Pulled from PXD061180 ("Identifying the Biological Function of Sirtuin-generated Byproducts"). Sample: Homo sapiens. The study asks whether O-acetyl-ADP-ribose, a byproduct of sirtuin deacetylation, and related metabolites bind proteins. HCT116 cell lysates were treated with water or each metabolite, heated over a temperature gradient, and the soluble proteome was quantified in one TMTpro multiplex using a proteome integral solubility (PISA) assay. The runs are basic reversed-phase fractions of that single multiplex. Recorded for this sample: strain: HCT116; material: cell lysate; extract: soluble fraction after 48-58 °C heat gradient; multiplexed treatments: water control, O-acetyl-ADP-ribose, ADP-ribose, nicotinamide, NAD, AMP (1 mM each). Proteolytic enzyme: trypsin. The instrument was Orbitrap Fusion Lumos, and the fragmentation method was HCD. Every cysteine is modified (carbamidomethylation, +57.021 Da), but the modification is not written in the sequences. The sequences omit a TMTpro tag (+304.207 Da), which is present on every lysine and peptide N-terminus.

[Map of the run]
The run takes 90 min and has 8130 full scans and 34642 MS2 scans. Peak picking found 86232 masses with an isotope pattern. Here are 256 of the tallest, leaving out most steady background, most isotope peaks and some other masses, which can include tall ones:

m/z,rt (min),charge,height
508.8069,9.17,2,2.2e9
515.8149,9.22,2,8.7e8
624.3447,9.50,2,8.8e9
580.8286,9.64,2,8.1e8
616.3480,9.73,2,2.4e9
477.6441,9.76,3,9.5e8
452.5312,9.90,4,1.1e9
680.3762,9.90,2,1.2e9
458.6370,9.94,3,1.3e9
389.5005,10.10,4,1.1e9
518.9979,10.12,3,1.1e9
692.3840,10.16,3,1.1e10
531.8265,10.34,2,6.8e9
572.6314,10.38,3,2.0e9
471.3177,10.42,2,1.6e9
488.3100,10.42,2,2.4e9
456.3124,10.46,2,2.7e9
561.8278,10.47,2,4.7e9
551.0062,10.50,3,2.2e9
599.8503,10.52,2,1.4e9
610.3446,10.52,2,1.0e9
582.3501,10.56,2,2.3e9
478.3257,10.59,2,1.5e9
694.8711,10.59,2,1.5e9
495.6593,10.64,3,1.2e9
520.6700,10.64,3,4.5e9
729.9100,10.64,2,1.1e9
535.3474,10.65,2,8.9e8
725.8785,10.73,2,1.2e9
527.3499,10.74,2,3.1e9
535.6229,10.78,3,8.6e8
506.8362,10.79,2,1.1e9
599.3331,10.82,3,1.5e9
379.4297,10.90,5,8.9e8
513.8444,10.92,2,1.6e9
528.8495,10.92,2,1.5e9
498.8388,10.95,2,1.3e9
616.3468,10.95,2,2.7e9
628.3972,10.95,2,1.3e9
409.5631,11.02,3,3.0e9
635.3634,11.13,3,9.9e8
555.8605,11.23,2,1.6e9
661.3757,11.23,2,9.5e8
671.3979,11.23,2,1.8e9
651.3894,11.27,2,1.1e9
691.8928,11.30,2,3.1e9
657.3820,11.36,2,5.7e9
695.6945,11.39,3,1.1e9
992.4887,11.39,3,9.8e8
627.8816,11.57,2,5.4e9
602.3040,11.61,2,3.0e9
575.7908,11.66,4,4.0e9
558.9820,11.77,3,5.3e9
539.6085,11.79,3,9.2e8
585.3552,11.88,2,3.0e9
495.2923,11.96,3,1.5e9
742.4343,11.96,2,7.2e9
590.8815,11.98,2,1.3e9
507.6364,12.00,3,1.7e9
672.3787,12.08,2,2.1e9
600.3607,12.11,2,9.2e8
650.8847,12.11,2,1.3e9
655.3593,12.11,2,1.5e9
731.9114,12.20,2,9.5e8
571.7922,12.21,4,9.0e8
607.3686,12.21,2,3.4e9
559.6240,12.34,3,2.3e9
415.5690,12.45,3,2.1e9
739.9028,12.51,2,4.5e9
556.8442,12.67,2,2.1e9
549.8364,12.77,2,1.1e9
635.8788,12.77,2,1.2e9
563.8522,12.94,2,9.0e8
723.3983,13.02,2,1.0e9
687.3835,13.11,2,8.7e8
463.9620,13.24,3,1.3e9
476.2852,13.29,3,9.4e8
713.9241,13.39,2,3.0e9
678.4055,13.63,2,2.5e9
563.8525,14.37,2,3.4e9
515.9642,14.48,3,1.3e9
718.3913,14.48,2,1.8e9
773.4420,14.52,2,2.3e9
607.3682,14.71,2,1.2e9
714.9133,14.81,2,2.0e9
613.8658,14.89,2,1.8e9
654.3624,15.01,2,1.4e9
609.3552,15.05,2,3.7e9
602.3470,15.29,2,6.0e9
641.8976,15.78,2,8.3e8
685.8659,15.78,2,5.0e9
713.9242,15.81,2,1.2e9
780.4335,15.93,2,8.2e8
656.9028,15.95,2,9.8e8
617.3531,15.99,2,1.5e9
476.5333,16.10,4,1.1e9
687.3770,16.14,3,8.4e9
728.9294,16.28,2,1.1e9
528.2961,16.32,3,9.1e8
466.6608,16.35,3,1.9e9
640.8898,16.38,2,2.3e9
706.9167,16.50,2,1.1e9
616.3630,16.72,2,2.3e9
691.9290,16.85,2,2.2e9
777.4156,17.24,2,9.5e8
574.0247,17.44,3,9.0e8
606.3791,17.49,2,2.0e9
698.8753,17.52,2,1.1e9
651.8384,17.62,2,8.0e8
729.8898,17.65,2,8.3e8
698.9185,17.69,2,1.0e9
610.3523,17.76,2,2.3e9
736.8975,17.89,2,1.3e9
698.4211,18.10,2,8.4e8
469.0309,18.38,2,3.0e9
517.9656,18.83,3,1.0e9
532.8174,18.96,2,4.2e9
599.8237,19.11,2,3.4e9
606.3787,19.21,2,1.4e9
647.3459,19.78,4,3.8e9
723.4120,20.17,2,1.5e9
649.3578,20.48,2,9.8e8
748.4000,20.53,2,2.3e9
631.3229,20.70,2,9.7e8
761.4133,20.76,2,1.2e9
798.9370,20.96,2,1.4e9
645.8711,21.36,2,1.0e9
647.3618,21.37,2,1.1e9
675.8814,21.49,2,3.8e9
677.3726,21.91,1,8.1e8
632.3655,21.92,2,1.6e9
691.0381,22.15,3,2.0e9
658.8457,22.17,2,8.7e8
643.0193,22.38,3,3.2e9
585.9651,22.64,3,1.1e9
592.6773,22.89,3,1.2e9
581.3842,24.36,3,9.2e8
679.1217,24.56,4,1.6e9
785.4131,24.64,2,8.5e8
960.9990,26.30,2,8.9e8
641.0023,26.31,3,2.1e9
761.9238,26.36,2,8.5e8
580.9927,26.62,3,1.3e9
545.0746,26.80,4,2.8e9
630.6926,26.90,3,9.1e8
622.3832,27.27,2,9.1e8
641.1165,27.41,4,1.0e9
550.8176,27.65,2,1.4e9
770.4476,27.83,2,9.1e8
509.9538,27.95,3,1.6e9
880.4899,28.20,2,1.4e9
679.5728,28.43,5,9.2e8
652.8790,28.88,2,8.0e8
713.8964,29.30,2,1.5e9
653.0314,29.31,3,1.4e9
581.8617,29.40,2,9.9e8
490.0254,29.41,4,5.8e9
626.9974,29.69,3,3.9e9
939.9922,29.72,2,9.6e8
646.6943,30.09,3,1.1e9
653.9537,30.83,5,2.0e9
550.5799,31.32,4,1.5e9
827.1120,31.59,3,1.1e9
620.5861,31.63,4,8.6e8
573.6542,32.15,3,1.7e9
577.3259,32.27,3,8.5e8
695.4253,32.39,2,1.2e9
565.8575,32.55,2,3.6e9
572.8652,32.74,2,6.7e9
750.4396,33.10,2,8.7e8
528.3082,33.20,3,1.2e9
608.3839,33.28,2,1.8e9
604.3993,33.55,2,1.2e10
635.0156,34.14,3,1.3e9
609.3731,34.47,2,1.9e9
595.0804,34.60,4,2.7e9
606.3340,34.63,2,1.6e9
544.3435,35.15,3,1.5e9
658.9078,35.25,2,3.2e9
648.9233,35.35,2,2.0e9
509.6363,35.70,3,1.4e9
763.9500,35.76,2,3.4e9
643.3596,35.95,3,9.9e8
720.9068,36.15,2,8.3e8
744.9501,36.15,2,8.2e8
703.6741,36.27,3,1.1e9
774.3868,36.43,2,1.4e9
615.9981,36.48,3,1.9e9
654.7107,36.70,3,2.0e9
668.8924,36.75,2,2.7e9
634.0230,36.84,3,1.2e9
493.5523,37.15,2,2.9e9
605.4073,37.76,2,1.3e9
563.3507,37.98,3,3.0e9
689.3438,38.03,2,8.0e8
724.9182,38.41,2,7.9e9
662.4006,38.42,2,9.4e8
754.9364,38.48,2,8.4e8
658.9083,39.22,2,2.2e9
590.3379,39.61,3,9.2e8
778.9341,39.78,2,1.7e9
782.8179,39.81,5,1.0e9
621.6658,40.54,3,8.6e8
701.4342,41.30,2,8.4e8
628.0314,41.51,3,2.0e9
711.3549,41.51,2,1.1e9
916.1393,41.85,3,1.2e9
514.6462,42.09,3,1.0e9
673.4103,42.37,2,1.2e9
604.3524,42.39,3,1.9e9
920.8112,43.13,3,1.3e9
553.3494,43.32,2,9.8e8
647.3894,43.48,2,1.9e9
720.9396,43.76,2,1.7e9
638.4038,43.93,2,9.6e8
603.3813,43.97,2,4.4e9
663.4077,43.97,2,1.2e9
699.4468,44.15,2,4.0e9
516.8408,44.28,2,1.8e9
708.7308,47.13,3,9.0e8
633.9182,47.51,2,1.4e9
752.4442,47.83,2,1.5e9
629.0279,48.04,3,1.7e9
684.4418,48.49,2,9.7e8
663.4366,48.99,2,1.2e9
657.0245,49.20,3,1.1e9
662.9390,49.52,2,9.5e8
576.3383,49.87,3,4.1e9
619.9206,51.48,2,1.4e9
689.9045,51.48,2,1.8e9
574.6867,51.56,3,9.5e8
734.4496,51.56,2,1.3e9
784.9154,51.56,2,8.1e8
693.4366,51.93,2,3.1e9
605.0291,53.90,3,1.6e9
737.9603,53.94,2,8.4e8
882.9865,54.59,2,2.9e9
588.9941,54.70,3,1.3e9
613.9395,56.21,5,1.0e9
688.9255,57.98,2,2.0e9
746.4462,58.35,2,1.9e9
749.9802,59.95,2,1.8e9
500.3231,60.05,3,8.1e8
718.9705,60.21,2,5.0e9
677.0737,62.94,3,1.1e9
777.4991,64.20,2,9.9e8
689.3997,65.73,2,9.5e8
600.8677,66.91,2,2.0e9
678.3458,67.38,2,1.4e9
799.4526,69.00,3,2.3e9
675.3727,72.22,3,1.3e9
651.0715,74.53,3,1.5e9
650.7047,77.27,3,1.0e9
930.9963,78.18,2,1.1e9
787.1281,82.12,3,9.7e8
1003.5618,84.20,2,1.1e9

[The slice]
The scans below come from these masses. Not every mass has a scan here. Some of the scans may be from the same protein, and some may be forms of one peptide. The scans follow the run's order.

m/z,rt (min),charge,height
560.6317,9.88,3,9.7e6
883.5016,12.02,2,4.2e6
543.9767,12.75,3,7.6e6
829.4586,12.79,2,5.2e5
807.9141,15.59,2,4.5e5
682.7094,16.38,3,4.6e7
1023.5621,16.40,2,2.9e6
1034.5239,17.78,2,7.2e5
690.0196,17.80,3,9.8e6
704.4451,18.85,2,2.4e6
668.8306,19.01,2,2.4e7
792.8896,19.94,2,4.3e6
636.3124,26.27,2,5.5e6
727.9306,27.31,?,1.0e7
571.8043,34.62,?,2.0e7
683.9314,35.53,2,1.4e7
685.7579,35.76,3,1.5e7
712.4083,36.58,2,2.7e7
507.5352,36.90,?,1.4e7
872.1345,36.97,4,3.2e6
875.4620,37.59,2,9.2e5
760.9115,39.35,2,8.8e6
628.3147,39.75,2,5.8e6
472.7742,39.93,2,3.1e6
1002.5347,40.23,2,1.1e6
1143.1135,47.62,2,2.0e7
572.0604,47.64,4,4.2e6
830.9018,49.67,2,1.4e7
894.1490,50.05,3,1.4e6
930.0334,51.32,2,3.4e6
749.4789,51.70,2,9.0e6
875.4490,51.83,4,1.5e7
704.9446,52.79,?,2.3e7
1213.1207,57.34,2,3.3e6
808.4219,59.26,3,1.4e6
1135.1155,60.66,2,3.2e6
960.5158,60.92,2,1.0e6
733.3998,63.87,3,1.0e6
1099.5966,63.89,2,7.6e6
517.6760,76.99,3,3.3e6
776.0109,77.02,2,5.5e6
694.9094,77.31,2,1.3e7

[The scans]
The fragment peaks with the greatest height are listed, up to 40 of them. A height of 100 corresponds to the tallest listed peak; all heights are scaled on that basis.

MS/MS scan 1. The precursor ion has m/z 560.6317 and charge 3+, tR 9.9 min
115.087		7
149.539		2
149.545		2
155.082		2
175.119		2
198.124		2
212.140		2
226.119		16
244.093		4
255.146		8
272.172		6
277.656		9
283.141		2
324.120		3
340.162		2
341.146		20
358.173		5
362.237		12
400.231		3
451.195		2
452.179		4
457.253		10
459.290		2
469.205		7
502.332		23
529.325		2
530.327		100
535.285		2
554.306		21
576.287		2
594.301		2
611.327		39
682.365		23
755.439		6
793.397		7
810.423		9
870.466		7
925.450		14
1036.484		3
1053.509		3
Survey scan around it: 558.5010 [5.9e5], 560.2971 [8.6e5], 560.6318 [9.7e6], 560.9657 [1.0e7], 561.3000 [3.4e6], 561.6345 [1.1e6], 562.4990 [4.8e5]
Best hit: GPAPQDQAGPGGAPR
Conf.: almost certain
Protein: Putative lipid scramblase CLPTM1 (CLPTM1, O96005)
Ion assignments: 155.082 = internal-GP; 175.119 = y_1; 198.124 = internal-PQ-CO; 226.119 = internal-PQ; 244.093 = internal-QD; 255.146 = y_2-NH3; 272.172 = y_2; 277.656 = y_6²⁺; 283.141 = internal-AGPG; 341.146 = internal-PQD; 362.237 = b_1; 400.231 = y_4; 457.253 = y_5; 459.290 = b_2; 469.205 = internal-PQDQ; 502.332 = a_3; 530.327 = b_3; 554.306 = y_6; 594.301 = y_7-NH3; 611.327 = y_7; 682.365 = y_8; 755.439 = b_5; 793.397 = y_9-NH3; 810.423 = y_9; 870.466 = b_6; 925.450 = y_10; 1036.484 = y_11-NH3; 1053.509 = y_11

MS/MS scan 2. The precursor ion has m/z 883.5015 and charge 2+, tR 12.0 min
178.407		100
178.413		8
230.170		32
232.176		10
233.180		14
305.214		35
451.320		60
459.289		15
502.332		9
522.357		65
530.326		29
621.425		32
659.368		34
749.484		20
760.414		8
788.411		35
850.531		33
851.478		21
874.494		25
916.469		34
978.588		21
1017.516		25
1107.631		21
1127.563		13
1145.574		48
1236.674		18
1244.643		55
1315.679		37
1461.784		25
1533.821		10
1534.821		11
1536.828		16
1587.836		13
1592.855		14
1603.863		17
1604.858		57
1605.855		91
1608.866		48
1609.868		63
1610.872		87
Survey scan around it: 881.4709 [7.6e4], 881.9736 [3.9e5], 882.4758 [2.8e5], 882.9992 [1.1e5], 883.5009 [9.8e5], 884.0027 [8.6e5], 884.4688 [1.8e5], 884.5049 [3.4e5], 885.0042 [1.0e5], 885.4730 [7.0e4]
Best hit: PGAEEQTQVAK
Conf.: almost certain
Protein: N-terminal kinase-like protein (SCYL1, Q96KG9)
Ion assignments: 305.214 = cleaved tag; 451.320 = y_1; 459.289 = b_2; 502.332 = a_3; 522.357 = y_2; 530.326 = b_3; 621.425 = y_3; 659.368 = b_4; 749.484 = y_4; 760.414 = a_5; 788.411 = b_5; 850.531 = y_5; 874.494 = p-H2O²⁺; 916.469 = b_6; 978.588 = y_6; 1017.516 = b_7; 1107.631 = y_7; 1127.563 = b_8-H2O; 1145.574 = b_8; 1236.674 = y_8; 1244.643 = b_9; 1315.679 = b_10

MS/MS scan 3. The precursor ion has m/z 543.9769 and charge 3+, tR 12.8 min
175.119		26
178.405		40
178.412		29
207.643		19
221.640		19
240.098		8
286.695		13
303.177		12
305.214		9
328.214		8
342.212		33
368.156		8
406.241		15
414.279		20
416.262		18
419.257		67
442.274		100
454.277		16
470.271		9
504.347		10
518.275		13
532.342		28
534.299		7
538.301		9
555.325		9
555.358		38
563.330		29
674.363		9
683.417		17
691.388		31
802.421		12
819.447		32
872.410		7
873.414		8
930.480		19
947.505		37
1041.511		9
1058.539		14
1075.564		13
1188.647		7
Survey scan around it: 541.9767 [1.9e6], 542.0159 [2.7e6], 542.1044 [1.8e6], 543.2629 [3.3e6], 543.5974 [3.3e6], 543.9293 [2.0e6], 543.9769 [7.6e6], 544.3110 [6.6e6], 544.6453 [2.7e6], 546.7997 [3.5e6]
Best hit: HLQQQQFLQR
Conf.: almost certain
Protein: Mastermind-like protein 1 (MAML1, Q92585)
Ion assignments: 175.119 = y_1; 221.640 = b_1²⁺; 303.177 = y_2; 305.214 = cleaved tag; 342.212 = b_3²⁺; 406.241 = b_4²⁺; 414.279 = a_1; 416.262 = y_3; 442.274 = b_1; 470.271 = b_5²⁺; 534.299 = b_6²⁺; 538.301 = p-NH3³⁺; 555.358 = b_2; 563.330 = y_4; 674.363 = y_5-NH3; 683.417 = b_3; 691.388 = y_5; 802.421 = y_6-NH3; 819.447 = y_6; 930.480 = y_7-NH3; 947.505 = y_7; 1058.539 = y_8-NH3; 1075.564 = y_8; 1188.647 = y_9

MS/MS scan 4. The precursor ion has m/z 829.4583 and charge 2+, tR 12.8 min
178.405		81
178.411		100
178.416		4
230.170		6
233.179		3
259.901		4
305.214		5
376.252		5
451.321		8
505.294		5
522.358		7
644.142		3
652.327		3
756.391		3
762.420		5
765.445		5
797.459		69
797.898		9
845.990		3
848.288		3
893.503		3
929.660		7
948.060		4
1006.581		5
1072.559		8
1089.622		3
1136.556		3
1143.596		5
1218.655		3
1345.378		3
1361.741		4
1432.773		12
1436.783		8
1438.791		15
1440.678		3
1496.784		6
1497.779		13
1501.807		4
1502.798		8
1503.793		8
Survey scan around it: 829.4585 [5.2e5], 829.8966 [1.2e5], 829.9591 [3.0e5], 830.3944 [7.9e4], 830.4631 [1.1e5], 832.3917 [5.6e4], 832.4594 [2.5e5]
Best hit: AEM[+15.9949]LQNEAK
Conf.: highly likely
Protein: Laminin subunit beta-1 (LAMB1, P07942)
Ion assignments: 305.214 = cleaved tag; 376.252 = b_1; 451.321 = y_1; 505.294 = b_2; 522.358 = y_2; 652.327 = b_3; 765.445 = y_4; 797.459 = p-CH4SO²⁺; 893.503 = y_5; 1006.581 = y_6; 1072.559 = b_7-CH4SO; 1089.622 = y_7-CH4SO; 1136.556 = b_7; 1143.596 = b_8-CH4SO

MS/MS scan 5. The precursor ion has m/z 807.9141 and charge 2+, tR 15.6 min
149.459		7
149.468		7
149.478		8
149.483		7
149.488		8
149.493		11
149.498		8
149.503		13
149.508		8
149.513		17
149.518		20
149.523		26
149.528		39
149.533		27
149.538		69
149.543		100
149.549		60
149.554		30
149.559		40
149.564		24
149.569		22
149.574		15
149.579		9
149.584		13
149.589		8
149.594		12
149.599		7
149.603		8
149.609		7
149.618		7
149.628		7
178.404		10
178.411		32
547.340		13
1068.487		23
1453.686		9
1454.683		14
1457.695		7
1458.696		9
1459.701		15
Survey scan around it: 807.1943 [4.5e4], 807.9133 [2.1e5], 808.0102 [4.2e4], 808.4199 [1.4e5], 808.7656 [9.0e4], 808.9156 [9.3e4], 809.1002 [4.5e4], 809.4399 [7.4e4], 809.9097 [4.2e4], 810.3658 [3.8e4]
Best hit: LEPAGPACPEGGR
Conf.: about even
Protein: Conserved oligomeric Golgi complex subunit 8 (COG8, Q96MW5), if the peptide is right
Ion assignments: 547.340 = b_2; 1068.487 = y_11

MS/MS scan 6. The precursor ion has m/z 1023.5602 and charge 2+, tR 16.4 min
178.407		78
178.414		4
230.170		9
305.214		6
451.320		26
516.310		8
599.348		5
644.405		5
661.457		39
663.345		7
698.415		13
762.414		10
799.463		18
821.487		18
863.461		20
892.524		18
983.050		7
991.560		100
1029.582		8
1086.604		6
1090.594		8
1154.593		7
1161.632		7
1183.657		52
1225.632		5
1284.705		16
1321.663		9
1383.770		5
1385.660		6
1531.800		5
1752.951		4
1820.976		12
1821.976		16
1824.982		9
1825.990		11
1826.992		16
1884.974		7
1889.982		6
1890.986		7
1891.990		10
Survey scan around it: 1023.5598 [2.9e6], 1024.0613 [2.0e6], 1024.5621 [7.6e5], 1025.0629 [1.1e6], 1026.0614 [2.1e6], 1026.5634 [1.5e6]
Best hit: PNM[+15.9949]VTPGHACPIK
Conf.: almost certain
Protein: Fructose-bisphosphate aldolase C (ALDOC, P09972)
Ion assignments: 305.214 = cleaved tag; 451.320 = y_1; 516.310 = b_2; 599.348 = b_3-CH4SO; 661.457 = y_3; 663.345 = b_3; 698.415 = b_4-CH4SO; 762.414 = b_4; 799.463 = b_5-CH4SO; 821.487 = y_4; 863.461 = b_5; 892.524 = y_5; 991.560 = p-CH4SO²⁺; 1029.582 = y_6; 1086.604 = y_7; 1090.594 = b_8-CH4SO; 1154.593 = b_8; 1161.632 = b_9-CH4SO; 1183.657 = y_8; 1225.632 = b_9; 1284.705 = y_9; 1321.663 = b_10-CH4SO; 1383.770 = y_10; 1385.660 = b_10; 1531.800 = b_12-CH4SO

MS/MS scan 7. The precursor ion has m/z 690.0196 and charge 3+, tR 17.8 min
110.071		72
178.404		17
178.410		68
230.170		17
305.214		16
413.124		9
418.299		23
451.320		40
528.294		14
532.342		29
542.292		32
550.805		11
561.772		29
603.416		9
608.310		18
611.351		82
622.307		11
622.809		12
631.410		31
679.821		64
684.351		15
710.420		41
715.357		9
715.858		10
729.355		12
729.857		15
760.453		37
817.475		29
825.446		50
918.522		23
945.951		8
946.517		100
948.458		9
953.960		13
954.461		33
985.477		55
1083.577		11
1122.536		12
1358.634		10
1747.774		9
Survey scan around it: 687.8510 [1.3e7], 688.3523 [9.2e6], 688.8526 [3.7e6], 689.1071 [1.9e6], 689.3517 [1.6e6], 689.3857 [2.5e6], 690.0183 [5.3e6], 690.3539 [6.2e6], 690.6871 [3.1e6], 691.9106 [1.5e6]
Best hit: LNVEGEHCDVCK
Conf.: almost certain
Protein: Laminin subunit beta-1 (LAMB1, P07942)
Ion assignments: 110.071 = Imm-H; 305.214 = cleaved tag; 413.124 = internal-HCD; 418.299 = b_1; 451.320 = y_1; 532.342 = b_2; 542.292 = b_7²⁺; 561.772 = y_6²⁺; 603.416 = a_3; 611.351 = y_2; 622.307 = b_8²⁺; 622.809 = b_8²⁺+i; 631.410 = b_3; 679.821 = b_9²⁺; 684.351 = p-NH3³⁺; 710.420 = y_3; 729.355 = b_10²⁺; 729.857 = b_10²⁺+i; 760.453 = b_4; 817.475 = b_5; 825.446 = y_4; 918.522 = a_6; 946.517 = b_6; 985.477 = y_5; 1083.577 = b_7; 1122.536 = y_6; 1358.634 = b_9

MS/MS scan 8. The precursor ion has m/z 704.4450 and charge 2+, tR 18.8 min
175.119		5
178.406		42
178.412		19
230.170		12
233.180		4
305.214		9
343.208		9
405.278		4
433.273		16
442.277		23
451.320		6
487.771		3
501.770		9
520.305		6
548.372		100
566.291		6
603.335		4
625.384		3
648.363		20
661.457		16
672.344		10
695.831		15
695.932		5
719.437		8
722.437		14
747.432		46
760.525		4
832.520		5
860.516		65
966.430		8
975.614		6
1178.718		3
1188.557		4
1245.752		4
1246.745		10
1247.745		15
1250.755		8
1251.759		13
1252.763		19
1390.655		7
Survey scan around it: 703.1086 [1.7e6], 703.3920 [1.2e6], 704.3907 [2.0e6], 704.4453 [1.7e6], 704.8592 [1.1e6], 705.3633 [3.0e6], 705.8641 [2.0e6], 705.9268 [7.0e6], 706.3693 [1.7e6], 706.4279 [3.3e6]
Best hit: QSQVIPK
Conf.: almost certain
Protein: Glutamyl-tRNA(Gln) amidotransferase subunit B, mitochondrial (GATB, O75879)
Ion assignments: 305.214 = cleaved tag; 405.278 = a_1; 433.273 = b_1; 451.320 = y_1; 520.305 = b_2; 548.372 = y_2; 648.363 = b_3; 661.457 = y_3; 695.932 = p-NH3²⁺; 719.437 = a_4; 747.432 = b_4; 760.525 = y_4; 832.520 = a_5; 860.516 = b_5; 975.614 = y_6

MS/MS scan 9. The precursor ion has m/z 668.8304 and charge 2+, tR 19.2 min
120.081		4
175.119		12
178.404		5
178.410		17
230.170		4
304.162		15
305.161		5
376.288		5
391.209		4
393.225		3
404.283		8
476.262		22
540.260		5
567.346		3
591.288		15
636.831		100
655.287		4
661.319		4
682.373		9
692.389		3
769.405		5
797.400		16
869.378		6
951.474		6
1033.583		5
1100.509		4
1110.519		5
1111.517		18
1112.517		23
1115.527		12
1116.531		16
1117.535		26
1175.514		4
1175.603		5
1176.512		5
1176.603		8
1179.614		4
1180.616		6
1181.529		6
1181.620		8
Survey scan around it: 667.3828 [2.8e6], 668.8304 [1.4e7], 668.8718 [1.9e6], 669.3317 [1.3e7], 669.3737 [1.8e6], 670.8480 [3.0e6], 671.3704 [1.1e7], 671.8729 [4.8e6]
Best hit: VYDDM[+15.9949]AFR
Conf.: almost certain
Protein: Putative lipid scramblase CLPTM1 (CLPTM1, O96005)
Ion assignments: 120.081 = Imm-F; 175.119 = y_1; 305.161 = y_2-NH3; 376.288 = a_1; 393.225 = y_3; 404.283 = b_1; 476.262 = y_4-CH4SO; 540.260 = y_4; 567.346 = b_2; 591.288 = y_5-CH4SO; 636.831 = p-CH4SO²⁺; 655.287 = y_5; 682.373 = b_3; 769.405 = a_4; 797.400 = b_4; 869.378 = y_7-CH4SO; 951.474 = b_6-CH4SO

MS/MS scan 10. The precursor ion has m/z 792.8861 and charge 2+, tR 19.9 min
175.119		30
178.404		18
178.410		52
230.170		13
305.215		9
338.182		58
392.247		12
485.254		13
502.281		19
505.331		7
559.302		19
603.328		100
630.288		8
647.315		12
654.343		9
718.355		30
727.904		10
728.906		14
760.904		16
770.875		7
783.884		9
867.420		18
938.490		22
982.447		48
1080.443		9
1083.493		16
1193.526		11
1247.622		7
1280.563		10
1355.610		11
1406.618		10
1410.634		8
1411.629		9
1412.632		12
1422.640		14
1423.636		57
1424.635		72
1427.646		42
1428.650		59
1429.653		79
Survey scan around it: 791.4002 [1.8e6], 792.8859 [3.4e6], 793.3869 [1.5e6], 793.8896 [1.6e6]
Best hit: SLCSDDTPMVR
Conf.: almost certain
Protein: Serine/threonine-protein phosphatase 2A 65 kDa regulatory subunit A beta isoform (PPP2R1B, P30154)
Ion assignments: 175.119 = y_1; 305.215 = cleaved tag; 392.247 = b_1; 485.254 = y_4-NH3; 502.281 = y_4; 505.331 = b_2; 603.328 = y_5; 718.355 = y_6; 783.884 = p-H2O²⁺; 867.420 = b_5; 982.447 = b_6; 1080.443 = y_9; 1083.493 = b_7; 1193.526 = y_10

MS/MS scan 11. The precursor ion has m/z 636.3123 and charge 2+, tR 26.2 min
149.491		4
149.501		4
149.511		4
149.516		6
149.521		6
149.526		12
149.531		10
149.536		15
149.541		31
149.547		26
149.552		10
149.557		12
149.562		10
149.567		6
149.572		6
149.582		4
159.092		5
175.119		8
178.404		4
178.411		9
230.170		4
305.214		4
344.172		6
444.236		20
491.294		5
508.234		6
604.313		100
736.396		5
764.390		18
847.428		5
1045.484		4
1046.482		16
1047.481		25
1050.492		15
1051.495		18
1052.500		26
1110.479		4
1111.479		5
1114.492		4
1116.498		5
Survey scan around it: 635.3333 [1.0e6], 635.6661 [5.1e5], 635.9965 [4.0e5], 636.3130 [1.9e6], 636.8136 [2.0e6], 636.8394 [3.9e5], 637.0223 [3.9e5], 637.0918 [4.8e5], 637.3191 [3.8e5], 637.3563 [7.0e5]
Best hit: WSADM[+15.9949]WR
Conf.: highly likely
Protein: N-terminal kinase-like protein (SCYL1, Q96KG9)
Ion assignments: 159.092 = Imm-W; 175.119 = y_1; 305.214 = cleaved tag; 344.172 = y_2-NH3; 444.236 = y_3-CH4SO; 491.294 = b_1; 508.234 = y_3; 604.313 = p-CH4SO²⁺; 736.396 = a_4; 764.390 = b_4; 847.428 = b_5-CH4SO

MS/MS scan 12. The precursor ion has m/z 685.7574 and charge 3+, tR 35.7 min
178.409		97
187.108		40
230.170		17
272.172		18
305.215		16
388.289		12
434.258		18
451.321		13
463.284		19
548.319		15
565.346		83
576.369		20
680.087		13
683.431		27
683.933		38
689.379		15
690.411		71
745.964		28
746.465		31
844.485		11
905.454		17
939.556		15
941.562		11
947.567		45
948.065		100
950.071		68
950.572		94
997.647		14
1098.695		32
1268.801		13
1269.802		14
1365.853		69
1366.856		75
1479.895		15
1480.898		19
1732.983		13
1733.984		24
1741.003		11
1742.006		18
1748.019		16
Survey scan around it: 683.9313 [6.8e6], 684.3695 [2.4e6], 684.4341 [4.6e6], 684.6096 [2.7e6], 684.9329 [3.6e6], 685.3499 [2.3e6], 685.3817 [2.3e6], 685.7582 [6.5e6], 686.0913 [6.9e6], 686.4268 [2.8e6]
Best hit: GTLNPGLTKPPVPR
Conf.: almost certain
Protein: Mastermind-like protein 1 (MAML1, Q92585)
Ion assignments: 272.172 = y_2; 305.215 = cleaved tag; 463.284 = b_2; 548.319 = y_5-NH3; 565.346 = y_5; 576.369 = b_3; 680.087 = p-NH3³⁺; 683.431 = y_10²⁺; 683.933 = y_10²⁺+i; 690.411 = b_4; 745.964 = b_9²⁺; 746.465 = b_9²⁺+i; 844.485 = b_6; 939.556 = b_7-H2O; 997.647 = y_6; 1098.695 = y_7; 1268.801 = y_9; 1269.802 = y_9+i; 1365.853 = y_10; 1366.856 = y_10+i; 1479.895 = y_11; 1480.898 = y_11+i

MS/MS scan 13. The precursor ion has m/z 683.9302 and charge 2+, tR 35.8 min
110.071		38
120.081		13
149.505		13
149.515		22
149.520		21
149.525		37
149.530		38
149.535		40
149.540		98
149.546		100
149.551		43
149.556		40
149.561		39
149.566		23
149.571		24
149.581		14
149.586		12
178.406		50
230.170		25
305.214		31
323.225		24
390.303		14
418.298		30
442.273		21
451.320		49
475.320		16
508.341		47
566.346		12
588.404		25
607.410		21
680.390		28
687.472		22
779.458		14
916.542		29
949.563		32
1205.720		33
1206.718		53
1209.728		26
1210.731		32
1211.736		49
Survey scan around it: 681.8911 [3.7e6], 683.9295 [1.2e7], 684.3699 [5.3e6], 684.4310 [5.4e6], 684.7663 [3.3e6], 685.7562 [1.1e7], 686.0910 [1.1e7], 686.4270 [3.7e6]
Best hit: LGLVNDK
Conf.: almost certain
Protein: Regulator of nonsense transcripts 2 (UPF2, Q9HAU5)
Ion assignments: 305.214 = cleaved tag; 390.303 = a_1; 418.298 = b_1; 451.320 = y_1; 475.320 = b_2; 566.346 = y_2; 588.404 = b_3; 680.390 = y_3; 687.472 = b_4; 779.458 = y_4; 916.542 = b_6; 949.563 = y_6

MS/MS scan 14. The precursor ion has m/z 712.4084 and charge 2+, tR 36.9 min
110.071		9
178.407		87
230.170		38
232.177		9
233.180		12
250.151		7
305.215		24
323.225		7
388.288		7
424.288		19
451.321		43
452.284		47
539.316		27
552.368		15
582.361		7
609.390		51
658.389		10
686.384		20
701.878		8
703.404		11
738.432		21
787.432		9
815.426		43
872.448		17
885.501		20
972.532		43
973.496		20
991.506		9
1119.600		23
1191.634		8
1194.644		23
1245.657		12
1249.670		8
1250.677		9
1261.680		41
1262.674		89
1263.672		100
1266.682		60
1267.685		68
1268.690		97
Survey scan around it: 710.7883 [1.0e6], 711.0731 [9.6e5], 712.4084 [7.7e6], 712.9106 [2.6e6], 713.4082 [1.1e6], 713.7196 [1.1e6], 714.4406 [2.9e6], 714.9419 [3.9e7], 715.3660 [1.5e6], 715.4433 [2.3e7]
Best hit: FSFEGTK
Conf.: almost certain
Protein: Large neutral amino acids transporter small subunit 1 (SLC7A5, Q01650)
Ion assignments: 305.215 = cleaved tag; 424.288 = a_1; 451.321 = y_1; 452.284 = b_1; 539.316 = b_2; 552.368 = y_2; 609.390 = y_3; 658.389 = a_3; 686.384 = b_3; 703.404 = p-H2O²⁺; 738.432 = y_4; 787.432 = a_4; 815.426 = b_4; 872.448 = b_5; 885.501 = y_5; 972.532 = y_6; 973.496 = b_6

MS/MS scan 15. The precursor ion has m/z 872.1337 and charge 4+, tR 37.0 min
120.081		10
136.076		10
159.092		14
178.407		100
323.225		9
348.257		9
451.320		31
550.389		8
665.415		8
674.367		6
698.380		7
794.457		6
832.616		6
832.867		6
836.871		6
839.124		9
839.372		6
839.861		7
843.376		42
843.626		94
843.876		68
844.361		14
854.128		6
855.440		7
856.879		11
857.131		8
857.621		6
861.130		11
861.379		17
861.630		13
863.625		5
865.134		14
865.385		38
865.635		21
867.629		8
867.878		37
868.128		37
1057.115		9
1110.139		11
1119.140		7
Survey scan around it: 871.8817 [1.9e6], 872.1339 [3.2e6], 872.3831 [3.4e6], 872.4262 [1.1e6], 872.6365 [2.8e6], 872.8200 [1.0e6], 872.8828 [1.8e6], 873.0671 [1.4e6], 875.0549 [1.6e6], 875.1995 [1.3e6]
Best hit: unidentified

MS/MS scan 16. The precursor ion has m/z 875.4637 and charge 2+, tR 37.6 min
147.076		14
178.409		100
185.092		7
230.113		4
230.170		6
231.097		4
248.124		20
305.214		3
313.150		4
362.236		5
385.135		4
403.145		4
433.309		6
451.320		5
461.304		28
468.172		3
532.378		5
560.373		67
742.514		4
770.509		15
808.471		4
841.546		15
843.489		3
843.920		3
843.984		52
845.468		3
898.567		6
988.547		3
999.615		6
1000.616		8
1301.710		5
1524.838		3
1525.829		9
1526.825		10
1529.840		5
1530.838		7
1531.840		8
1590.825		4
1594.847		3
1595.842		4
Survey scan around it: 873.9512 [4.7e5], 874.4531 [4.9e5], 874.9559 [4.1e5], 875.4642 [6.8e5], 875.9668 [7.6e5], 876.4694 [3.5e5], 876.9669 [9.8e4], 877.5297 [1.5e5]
Best hit: GVVPLAGTDGETTTQ
Conf.: almost certain
Protein: Fructose-bisphosphate aldolase C (ALDOC, P09972)
Ion assignments: 147.076 = y_1; 230.113 = y_2-H2O; 231.097 = y_2-NH3; 248.124 = y_2; 305.214 = cleaved tag; 362.236 = b_1; 403.145 = internal-TDGE; 433.309 = a_2; 461.304 = b_2; 532.378 = a_3; 560.373 = b_3; 742.514 = a_5; 770.509 = b_5; 841.546 = b_6; 898.567 = b_7; 999.615 = b_8

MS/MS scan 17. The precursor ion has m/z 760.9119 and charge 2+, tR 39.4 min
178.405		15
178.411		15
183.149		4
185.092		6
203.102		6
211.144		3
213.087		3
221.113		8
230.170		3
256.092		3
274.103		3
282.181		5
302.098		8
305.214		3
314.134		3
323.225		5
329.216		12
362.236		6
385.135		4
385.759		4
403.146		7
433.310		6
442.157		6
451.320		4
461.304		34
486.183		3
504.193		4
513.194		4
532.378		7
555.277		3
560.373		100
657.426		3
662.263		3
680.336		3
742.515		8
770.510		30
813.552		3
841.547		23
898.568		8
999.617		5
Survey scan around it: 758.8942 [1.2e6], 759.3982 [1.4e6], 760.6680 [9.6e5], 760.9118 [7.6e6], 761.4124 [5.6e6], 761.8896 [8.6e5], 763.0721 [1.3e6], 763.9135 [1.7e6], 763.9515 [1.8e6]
Relative to scan 16, the neutral mass is about 229.10 Da lighter. The peaks in common include that scan's b_1, b_2, b_3, b_5, b_6, b_7 and b_8.
Best hit: GVVPLAGTDGETT
Conf.: almost certain
Protein: Fructose-bisphosphate aldolase C (ALDOC, P09972)
Ion assignments: 183.149 = internal-PL-CO; 203.102 = y_2-H2O; 211.144 = internal-PL; 221.113 = y_2; 256.092 = internal-GTD-H2O; 274.103 = internal-GTD; 282.181 = internal-PLA; 302.098 = internal-DGE; 305.214 = cleaved tag; 362.236 = b_1; 403.146 = internal-TDGE; 433.310 = a_2; 461.304 = b_2; 504.193 = y_5-H2O; 532.378 = a_3; 555.277 = internal-PLAGTD; 560.373 = b_3; 657.426 = b_4; 662.263 = y_7-H2O; 742.515 = a_5; 770.510 = b_5; 813.552 = a_6; 841.547 = b_6; 898.568 = b_7; 999.617 = b_8

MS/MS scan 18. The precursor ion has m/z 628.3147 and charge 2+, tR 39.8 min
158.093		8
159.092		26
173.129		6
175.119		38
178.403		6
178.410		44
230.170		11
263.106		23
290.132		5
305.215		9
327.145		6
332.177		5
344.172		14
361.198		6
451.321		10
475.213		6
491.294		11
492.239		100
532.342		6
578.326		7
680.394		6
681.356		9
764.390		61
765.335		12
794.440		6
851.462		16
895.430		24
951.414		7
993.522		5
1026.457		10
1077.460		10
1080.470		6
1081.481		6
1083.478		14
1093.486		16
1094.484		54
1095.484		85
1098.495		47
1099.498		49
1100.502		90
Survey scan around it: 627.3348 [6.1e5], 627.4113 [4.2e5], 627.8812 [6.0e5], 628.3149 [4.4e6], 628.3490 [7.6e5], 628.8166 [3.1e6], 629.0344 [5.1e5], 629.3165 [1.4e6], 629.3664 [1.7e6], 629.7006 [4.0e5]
Relative to scan 11, the neutral mass is about 16.00 Da lighter. The peaks in common include that scan's b_1, b_4 and y_1. Shifted by that mass: scan 11's y_3 to 492.239.
Best hit: WSADMWR
Conf.: almost certain
Protein: N-terminal kinase-like protein (SCYL1, Q96KG9)
Ion assignments: 158.093 = y_1-NH3; 159.092 = Imm-W; 175.119 = y_1; 305.215 = cleaved tag; 344.172 = y_2-NH3; 361.198 = y_2; 475.213 = y_3-NH3; 491.294 = b_1; 492.239 = y_3; 578.326 = b_2; 764.390 = b_4; 765.335 = y_6; 895.430 = b_5

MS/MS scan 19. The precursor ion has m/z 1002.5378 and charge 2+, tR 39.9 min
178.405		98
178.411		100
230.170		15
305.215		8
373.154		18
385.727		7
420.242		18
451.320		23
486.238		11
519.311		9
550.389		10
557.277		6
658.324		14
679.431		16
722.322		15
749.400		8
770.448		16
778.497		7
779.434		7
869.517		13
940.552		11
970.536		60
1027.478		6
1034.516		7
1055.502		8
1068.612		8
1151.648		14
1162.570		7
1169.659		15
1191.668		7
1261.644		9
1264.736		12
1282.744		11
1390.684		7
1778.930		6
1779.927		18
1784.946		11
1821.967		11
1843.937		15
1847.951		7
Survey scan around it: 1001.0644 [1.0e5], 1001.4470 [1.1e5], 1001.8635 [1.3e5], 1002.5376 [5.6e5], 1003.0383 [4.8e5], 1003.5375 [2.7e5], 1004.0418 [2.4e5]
Best hit: DVTEM[+15.9949]MAQVEVK
Conf.: about even
Lower-ranked matches: DVTEMM[+15.9949]AQVEVK [about even]
Protein: Laminin subunit beta-1 (LAMB1, P07942)
Ion assignments, assuming the first: 305.215 = cleaved tag; 420.242 = b_1; 451.320 = y_1; 519.311 = b_2; 550.389 = y_2; 679.431 = y_3; 749.400 = b_4; 778.497 = y_4; 970.536 = p-CH4SO²⁺; 1027.478 = b_6; 1034.516 = b_7-CH4SO; 1162.570 = b_8-CH4SO; 1191.668 = y_8-CH4SO; 1261.644 = b_9-CH4SO; 1390.684 = b_10-CH4SO

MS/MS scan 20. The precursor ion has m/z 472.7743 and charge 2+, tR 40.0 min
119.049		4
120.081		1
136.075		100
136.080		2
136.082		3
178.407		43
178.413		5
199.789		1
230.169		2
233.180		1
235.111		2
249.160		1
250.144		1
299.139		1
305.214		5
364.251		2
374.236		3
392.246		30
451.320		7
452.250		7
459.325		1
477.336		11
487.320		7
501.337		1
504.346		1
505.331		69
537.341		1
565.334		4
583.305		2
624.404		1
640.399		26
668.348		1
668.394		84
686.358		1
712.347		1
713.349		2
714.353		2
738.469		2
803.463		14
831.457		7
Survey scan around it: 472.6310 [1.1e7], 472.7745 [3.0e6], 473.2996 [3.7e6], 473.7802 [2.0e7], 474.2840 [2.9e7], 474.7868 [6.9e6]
Best hit: unassigned

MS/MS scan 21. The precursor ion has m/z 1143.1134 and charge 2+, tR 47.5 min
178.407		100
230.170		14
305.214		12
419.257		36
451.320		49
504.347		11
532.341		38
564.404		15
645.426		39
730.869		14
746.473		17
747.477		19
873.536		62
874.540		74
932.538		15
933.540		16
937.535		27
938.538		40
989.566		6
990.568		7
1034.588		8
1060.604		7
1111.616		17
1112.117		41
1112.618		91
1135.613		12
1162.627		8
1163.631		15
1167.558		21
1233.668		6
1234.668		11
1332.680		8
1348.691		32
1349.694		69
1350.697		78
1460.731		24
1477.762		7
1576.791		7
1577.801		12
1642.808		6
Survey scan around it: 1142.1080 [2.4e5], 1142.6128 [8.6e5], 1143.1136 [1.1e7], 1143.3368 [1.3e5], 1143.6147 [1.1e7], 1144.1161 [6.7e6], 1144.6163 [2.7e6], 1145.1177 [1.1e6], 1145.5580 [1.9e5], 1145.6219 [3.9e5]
Best hit: NLLTGETEADPEM[+15.9949]IK
Conf.: almost certain
Protein: Putative lipid scramblase CLPTM1 (CLPTM1, O96005)
Ion assignments: 305.214 = cleaved tag; 419.257 = b_1; 451.320 = y_1; 504.347 = a_2; 532.341 = b_2; 564.404 = y_2; 645.426 = b_3; 746.473 = b_4; 873.536 = y_5-CH4SO; 932.538 = b_6; 933.540 = b_6+i; 937.535 = y_5; 1162.627 = b_8; 1233.668 = b_9; 1348.691 = b_10

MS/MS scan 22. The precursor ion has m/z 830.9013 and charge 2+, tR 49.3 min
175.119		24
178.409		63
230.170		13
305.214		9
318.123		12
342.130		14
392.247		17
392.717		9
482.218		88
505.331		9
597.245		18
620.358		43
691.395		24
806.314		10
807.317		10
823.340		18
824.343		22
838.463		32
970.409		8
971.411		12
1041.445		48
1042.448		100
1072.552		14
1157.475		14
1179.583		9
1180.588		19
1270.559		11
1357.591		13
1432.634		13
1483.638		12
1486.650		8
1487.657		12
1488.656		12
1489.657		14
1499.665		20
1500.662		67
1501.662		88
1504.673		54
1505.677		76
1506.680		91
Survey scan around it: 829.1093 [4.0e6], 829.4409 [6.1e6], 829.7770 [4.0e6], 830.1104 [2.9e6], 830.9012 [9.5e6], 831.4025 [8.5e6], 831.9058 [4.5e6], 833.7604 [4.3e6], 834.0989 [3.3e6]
Best hit: SLDAFPEDFCR
Conf.: almost certain
Protein: N-terminal kinase-like protein (SCYL1, Q96KG9)
Ion assignments: 175.119 = y_1; 305.214 = cleaved tag; 318.123 = y_2-NH3; 342.130 = internal-PED; 392.247 = b_1; 482.218 = y_3; 505.331 = b_2; 597.245 = y_4; 620.358 = b_3; 691.395 = b_4; 806.314 = y_6-NH3; 807.317 = y_6-NH3+i; 823.340 = y_6; 838.463 = b_5; 970.409 = y_7; 1041.445 = y_8; 1179.583 = b_8

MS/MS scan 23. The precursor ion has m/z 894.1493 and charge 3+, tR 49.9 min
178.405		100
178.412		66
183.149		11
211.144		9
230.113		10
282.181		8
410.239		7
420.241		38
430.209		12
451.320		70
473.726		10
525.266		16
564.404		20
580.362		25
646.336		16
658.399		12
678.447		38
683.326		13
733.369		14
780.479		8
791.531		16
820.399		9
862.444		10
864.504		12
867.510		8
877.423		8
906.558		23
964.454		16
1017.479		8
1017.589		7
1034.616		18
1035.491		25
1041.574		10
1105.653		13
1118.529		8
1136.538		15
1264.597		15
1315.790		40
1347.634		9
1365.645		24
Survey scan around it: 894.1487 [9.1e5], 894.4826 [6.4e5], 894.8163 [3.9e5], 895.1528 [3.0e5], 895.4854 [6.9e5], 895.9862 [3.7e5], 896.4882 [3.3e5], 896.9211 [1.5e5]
Best hit: DPESSGSATQTPLAQDINIK
Conf.: almost certain
Protein: Mastermind-like protein 1 (MAML1, Q92585)
Ion assignments: 183.149 = internal-PL-CO; 211.144 = internal-PL; 230.113 = internal-TQ; 282.181 = internal-PLA; 410.239 = internal-PLAQ; 420.241 = b_1; 451.320 = y_1; 525.266 = internal-PLAQD; 564.404 = y_2; 646.336 = b_3; 658.399 = y_9²⁺; 678.447 = y_3; 733.369 = b_4; 791.531 = y_4; 820.399 = b_5; 877.423 = b_6; 906.558 = y_5; 964.454 = b_7; 1017.479 = b_8-H2O; 1017.589 = y_6-NH3; 1034.616 = y_6; 1035.491 = b_8; 1105.653 = y_7; 1118.529 = b_9-H2O; 1136.538 = b_9; 1264.597 = b_10; 1315.790 = y_9; 1347.634 = b_11-H2O; 1365.645 = b_11

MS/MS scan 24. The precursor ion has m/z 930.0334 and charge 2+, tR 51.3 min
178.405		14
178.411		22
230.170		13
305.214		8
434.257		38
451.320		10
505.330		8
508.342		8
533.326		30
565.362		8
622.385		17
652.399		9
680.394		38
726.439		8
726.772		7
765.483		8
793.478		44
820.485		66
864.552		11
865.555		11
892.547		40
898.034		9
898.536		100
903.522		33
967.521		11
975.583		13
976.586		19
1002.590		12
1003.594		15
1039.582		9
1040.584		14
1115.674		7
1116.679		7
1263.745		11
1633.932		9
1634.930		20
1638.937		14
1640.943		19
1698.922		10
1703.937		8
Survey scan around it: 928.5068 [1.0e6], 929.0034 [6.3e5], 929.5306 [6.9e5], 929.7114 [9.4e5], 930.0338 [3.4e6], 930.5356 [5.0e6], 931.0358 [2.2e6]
Best hit: EVFLVM[+15.9949]PTGGGK
Conf.: almost certain
Protein: ATP-dependent DNA helicase Q1 (RECQL, P46063)
Ion assignments: 305.214 = cleaved tag; 434.257 = b_1; 451.320 = y_1; 505.330 = a_2; 508.342 = y_2; 533.326 = b_2; 565.362 = y_3; 622.385 = y_4; 652.399 = a_3; 680.394 = b_3; 765.483 = a_4; 793.478 = b_4; 820.485 = y_6; 864.552 = a_5; 865.555 = a_5+i; 892.547 = b_5; 898.034 = p-CH4SO²⁺; 903.522 = y_7-CH4SO; 967.521 = y_7; 975.583 = b_6-CH4SO; 1002.590 = y_8-CH4SO; 1039.582 = b_6; 1115.674 = y_9-CH4SO; 1116.679 = y_9-CH4SO+i

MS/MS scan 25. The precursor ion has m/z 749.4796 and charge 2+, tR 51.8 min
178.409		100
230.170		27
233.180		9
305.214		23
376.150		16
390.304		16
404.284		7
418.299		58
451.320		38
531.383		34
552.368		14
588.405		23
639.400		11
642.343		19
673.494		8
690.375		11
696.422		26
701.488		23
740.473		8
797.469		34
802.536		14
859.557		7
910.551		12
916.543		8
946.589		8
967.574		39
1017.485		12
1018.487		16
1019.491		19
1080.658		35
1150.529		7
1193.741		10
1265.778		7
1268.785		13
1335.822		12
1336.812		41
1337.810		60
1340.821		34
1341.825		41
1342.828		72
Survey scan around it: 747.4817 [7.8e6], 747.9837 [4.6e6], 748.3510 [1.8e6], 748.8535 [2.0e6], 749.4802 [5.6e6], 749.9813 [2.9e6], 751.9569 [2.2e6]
Best hit: LLGLTGSTK
Conf.: almost certain
Protein: Protein SCO2 homolog, mitochondrial (SCO2, O43819)
Ion assignments: 305.214 = cleaved tag; 390.304 = a_1; 418.299 = b_1; 451.320 = y_1; 531.383 = b_2; 552.368 = y_2; 588.405 = b_3; 639.400 = y_3; 673.494 = a_4; 696.422 = y_4; 701.488 = b_4; 740.473 = p-H2O²⁺; 797.469 = y_5; 802.536 = b_5; 859.557 = b_6; 910.551 = y_6; 946.589 = b_7; 967.574 = y_7; 1080.658 = y_8

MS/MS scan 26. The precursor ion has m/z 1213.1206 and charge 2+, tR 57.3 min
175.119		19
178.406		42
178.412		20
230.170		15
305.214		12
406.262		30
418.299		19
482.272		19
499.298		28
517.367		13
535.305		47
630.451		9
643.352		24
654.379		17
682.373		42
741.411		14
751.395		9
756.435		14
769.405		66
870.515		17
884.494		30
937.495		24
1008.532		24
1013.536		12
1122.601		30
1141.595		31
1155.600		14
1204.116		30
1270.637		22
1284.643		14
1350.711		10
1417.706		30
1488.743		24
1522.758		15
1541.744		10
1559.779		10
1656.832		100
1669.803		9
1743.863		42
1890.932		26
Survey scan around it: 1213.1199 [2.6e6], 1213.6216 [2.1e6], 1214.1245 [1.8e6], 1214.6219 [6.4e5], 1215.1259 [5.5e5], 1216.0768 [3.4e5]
Best hit: TEFSPAAFEQEQLGSPQVR
Conf.: almost certain
Protein: Mastermind-like protein 1 (MAML1, Q92585)
Ion assignments: 175.119 = y_1; 305.214 = cleaved tag; 406.262 = b_1; 482.272 = y_4-NH3; 499.298 = y_4; 535.305 = b_2; 643.352 = y_6; 654.379 = a_3; 682.373 = b_3; 741.411 = a_4; 751.395 = b_4-H2O; 756.435 = y_7; 769.405 = b_4; 884.494 = y_8; 937.495 = b_6; 1008.532 = b_7; 1013.536 = y_9; 1141.595 = y_10; 1155.600 = b_8; 1204.116 = p-H2O²⁺; 1270.637 = y_11; 1284.643 = b_9; 1417.706 = y_12; 1488.743 = y_13; 1541.744 = b_11; 1559.779 = y_14; 1656.832 = y_15; 1669.803 = b_12; 1743.863 = y_16; 1890.932 = y_17

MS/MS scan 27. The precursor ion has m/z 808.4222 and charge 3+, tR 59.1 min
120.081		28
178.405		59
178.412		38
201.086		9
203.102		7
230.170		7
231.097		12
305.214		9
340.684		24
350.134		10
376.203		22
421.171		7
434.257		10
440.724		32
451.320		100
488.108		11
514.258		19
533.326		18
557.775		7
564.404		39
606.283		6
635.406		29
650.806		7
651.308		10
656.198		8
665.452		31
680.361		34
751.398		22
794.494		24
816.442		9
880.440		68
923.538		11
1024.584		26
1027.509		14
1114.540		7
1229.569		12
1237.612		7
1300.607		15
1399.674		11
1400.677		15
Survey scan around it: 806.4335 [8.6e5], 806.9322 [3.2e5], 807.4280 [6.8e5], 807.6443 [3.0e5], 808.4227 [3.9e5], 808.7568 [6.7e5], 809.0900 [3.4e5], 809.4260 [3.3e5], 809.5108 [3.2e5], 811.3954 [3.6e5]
Best hit: EVM[+15.9949]AEFSDAVTEETLK
Conf.: almost certain
Protein: Prolyl 3-hydroxylase OGFOD1 (OGFOD1, Q8N543)
Ion assignments: 120.081 = Imm-F; 201.086 = internal-AE; 203.102 = internal-TE-CO; 231.097 = internal-TE; 305.214 = cleaved tag; 350.134 = internal-FSD; 421.171 = internal-FSDA; 434.257 = b_1; 451.320 = y_1; 533.326 = b_2; 564.404 = y_2; 665.452 = y_3; 680.361 = b_3; 751.398 = b_4; 794.494 = y_4; 816.442 = b_5-CH4SO; 880.440 = b_5; 923.538 = y_5; 1024.584 = y_6; 1027.509 = b_6; 1114.540 = b_7; 1229.569 = b_8; 1300.607 = b_9; 1399.674 = b_10; 1400.677 = b_10+i

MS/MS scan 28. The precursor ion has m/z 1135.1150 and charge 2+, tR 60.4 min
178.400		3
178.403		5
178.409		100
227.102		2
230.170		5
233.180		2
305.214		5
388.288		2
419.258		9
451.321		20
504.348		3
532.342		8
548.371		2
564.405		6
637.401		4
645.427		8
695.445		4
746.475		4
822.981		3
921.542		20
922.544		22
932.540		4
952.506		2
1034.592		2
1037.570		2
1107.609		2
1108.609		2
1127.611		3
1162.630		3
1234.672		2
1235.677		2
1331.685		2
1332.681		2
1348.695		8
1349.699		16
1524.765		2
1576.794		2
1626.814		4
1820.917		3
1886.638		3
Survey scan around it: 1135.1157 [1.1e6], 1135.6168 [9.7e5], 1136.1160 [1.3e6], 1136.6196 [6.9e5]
Against scan 21, the neutral mass is about 16.00 Da lighter. The peaks in common include that scan's b_2, b_3, b_4, b_6, b_8, b_10, y_1 and y_2. Moved by the same mass: scan 21's y_5 to 921.542.
Best hit: NLLTGETEADPEMIK
Conf.: almost certain
Protein: Putative lipid scramblase CLPTM1 (CLPTM1, O96005)
Ion assignments: 305.214 = cleaved tag; 419.258 = b_1; 451.321 = y_1; 504.348 = a_2; 532.342 = b_2; 564.405 = y_2; 645.427 = b_3; 695.445 = y_3; 746.475 = b_4; 921.542 = y_5; 922.544 = y_5+i; 932.540 = b_6; 1107.609 = y_7; 1108.609 = y_7+i; 1162.630 = b_8; 1348.695 = b_10

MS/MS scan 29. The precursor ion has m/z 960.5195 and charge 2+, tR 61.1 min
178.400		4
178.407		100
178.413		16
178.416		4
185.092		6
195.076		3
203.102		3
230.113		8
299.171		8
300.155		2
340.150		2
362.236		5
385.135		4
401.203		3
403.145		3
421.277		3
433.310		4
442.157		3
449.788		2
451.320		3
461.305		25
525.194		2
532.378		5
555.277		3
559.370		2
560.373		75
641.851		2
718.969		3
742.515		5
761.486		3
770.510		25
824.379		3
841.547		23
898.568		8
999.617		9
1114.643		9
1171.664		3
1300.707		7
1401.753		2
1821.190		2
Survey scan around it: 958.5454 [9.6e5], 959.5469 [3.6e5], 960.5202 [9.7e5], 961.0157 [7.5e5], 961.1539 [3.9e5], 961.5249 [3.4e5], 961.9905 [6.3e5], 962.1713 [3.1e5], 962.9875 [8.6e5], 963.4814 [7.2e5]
Against scan 16, the neutral mass is about 170.11 Da heavier. Recurring here: that scan's b_1, b_2, b_3, b_5, b_6, b_7 and b_8.
Best hit: GVVPLAGTDGETTTQGL
Conf.: almost certain
Protein: Fructose-bisphosphate aldolase C (ALDOC, P09972)
Ion assignments: 185.092 = internal-TT-H2O; 203.102 = internal-TT; 230.113 = internal-TQ; 299.171 = y_3-H2O; 300.155 = y_3-NH3; 362.236 = b_1; 401.203 = y_4-NH3; 403.145 = internal-TDGE; 433.310 = a_2; 461.305 = b_2; 532.378 = a_3; 555.277 = internal-PLAGTD; 560.373 = b_3; 742.515 = a_5; 770.510 = b_5; 841.547 = b_6; 898.568 = b_7; 999.617 = b_8; 1114.643 = b_9; 1171.664 = b_10; 1300.707 = b_11; 1401.753 = b_12

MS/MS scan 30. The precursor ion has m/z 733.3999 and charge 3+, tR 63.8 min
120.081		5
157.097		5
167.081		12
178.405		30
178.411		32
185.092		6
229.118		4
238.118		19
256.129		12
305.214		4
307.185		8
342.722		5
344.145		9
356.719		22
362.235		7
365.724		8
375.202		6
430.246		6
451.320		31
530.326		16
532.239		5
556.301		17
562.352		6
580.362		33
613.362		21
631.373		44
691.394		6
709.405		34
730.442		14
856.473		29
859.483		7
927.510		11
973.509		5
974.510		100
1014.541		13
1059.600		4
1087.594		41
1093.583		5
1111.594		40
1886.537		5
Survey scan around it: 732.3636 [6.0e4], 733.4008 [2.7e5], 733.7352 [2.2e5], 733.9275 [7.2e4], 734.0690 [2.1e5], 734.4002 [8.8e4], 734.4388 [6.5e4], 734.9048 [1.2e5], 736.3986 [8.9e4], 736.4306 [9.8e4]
Best hit: GPATVEDLPSAFEEK
Conf.: almost certain
Protein: PDZ domain-containing protein GIPC1 (GIPC1, O14908)
Ion assignments: 120.081 = Imm-F; 157.097 = internal-PS-CO; 167.081 = internal-PS-H2O; 185.092 = internal-PS; 229.118 = internal-VE; 238.118 = internal-PSA-H2O; 256.129 = internal-PSA; 305.214 = cleaved tag; 344.145 = internal-VED; 362.235 = b_1; 451.320 = y_1; 530.326 = b_3; 532.239 = internal-PSAFE; 556.301 = y_7²⁺; 562.352 = y_2-H2O; 580.362 = y_2; 613.362 = b_4-H2O; 631.373 = b_4; 691.394 = y_3-H2O; 709.405 = y_3; 730.442 = b_5; 856.473 = y_4; 859.483 = b_6; 927.510 = y_5; 974.510 = b_7; 1014.541 = y_6; 1059.600 = a_8; 1087.594 = b_8; 1093.583 = y_7-H2O; 1111.594 = y_7

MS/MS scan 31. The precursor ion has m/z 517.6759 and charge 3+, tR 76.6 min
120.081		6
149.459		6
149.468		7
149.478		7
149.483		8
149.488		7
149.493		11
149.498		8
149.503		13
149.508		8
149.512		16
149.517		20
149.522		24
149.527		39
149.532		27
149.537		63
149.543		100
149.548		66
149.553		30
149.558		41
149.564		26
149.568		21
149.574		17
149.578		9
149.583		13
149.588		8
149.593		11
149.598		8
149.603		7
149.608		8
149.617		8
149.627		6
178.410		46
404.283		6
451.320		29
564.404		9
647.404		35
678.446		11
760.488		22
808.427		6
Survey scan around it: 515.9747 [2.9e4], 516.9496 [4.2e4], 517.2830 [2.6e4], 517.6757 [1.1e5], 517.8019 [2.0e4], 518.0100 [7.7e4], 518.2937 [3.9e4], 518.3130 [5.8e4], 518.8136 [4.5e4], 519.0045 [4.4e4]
Best hit: VSVGILNIK
Conf.: highly likely
Protein: Centrosomal protein of 76 kDa (CEP76, Q8TAP6)
Ion assignments: 404.283 = b_1; 451.320 = y_1; 564.404 = y_2; 647.404 = b_4; 678.446 = y_3; 760.488 = b_5

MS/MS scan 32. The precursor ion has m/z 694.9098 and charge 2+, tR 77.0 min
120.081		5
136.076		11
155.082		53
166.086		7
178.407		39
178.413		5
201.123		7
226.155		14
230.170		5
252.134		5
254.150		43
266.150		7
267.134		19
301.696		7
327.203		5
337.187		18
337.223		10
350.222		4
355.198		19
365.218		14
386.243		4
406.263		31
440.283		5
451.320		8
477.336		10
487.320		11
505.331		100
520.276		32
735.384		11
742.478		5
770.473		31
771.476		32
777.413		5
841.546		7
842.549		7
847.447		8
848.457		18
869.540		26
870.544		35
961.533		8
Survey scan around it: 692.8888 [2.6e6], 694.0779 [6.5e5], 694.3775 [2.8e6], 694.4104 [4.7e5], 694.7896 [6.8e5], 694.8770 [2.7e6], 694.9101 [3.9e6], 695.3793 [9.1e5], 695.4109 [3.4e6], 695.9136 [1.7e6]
Best hit: TVPPAVPGVTF
Conf.: almost certain
Protein: Fructose-bisphosphate aldolase C (ALDOC, P09972)
Ion assignments: 120.081 = Imm-F; 166.086 = y_1; 254.150 = internal-VPG; 266.150 = internal-PPA; 267.134 = y_2; 355.198 = internal-PGVT; 365.218 = internal-VPPA; 406.263 = b_1; 477.336 = a_2; 487.320 = b_2-H2O; 505.331 = b_2; 520.276 = y_5; 742.478 = a_5; 770.473 = b_5; 841.546 = a_6; 842.549 = a_6+i; 869.540 = b_6

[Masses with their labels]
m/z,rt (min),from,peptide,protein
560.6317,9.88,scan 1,GPAPQDQAGPGGAPR,CLPTM1
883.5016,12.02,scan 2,PGAEEQTQVAK,SCYL1
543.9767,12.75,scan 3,HLQQQQFLQR,MAML1
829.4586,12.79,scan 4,AEM[+15.9949]LQNEAK,LAMB1
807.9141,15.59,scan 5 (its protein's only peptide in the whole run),LEPAGPACPEGGR (uncertain),"COG8, if the peptide is right (rests on one peptide)"
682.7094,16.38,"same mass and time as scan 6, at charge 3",PNM[+15.9949]VTPGHACPIK,ALDOC
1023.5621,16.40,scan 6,PNM[+15.9949]VTPGHACPIK,ALDOC
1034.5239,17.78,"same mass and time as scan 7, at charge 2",LNVEGEHCDVCK,LAMB1
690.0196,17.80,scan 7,LNVEGEHCDVCK,LAMB1
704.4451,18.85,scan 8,QSQVIPK,GATB
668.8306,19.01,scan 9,VYDDM[+15.9949]AFR,CLPTM1
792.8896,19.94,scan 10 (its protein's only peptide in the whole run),SLCSDDTPMVR,PPP2R1B (rests on one peptide)
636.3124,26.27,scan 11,WSADM[+15.9949]WR,SCYL1
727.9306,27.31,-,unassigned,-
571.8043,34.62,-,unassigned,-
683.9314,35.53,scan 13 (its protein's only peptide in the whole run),LGLVNDK,UPF2 (rests on one peptide)
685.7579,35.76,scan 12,GTLNPGLTKPPVPR,MAML1
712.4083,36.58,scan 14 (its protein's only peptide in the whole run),FSFEGTK,SLC7A5 (rests on one peptide)
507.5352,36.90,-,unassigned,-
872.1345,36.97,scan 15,unassigned,-
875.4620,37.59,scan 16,GVVPLAGTDGETTTQ,ALDOC
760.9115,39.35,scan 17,GVVPLAGTDGETT,ALDOC
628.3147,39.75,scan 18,WSADMWR,SCYL1
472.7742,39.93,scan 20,unassigned,-
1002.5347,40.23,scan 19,DVTEM[+15.9949]MAQVEVK (site uncertain),LAMB1
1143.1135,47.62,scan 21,NLLTGETEADPEM[+15.9949]IK,CLPTM1
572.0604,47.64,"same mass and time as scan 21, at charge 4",NLLTGETEADPEM[+15.9949]IK,CLPTM1
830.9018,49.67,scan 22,SLDAFPEDFCR,SCYL1
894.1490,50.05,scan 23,DPESSGSATQTPLAQDINIK,MAML1
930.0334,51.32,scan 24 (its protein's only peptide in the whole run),EVFLVM[+15.9949]PTGGGK,RECQL (rests on one peptide)
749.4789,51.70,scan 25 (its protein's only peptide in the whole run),LLGLTGSTK,SCO2 (rests on one peptide)
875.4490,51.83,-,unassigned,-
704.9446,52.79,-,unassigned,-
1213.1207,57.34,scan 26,TEFSPAAFEQEQLGSPQVR,MAML1
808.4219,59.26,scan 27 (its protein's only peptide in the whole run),EVM[+15.9949]AEFSDAVTEETLK,OGFOD1 (rests on one peptide)
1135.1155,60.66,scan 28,NLLTGETEADPEMIK,CLPTM1
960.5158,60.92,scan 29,GVVPLAGTDGETTTQGL,ALDOC
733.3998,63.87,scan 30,GPATVEDLPSAFEEK,GIPC1
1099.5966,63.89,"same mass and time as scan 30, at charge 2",GPATVEDLPSAFEEK,GIPC1
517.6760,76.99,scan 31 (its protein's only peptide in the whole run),VSVGILNIK,CEP76 (rests on one peptide)
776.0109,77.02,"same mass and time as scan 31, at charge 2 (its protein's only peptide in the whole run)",VSVGILNIK,CEP76 (rests on one peptide)
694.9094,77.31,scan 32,TVPPAVPGVTF,ALDOC

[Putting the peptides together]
- Scans 1, 9, 21 and 28: 3 peptides of Putative lipid scramblase CLPTM1 (CLPTM1, O96005). These scans cover residues 76-90, 210-224 and 470-477 of its 669 residues.
- Scans 2, 11, 18 and 22: 3 peptides of N-terminal kinase-like protein (SCYL1, Q96KG9). These scans cover residues 52-62, 201-207 and 300-310 of its 808 residues.
- Scans 3, 12, 23 and 26: 4 peptides of Mastermind-like protein 1 (MAML1, Q92585). These scans cover residues 280-318, 640-649 and 814-827 of its 1016 residues.
- Scans 4, 7 and 19: 3 peptides of Laminin subunit beta-1 (LAMB1, P07942). These scans cover residues 430-441, 1259-1270 and 1719-1727 of its 1786 residues.
- Scans 6, 16, 17, 29 and 32: 5 peptides of Fructose-bisphosphate aldolase C (ALDOC, P09972). These scans cover residues 112-128, 231-243 and 260-270 of its 364 residues.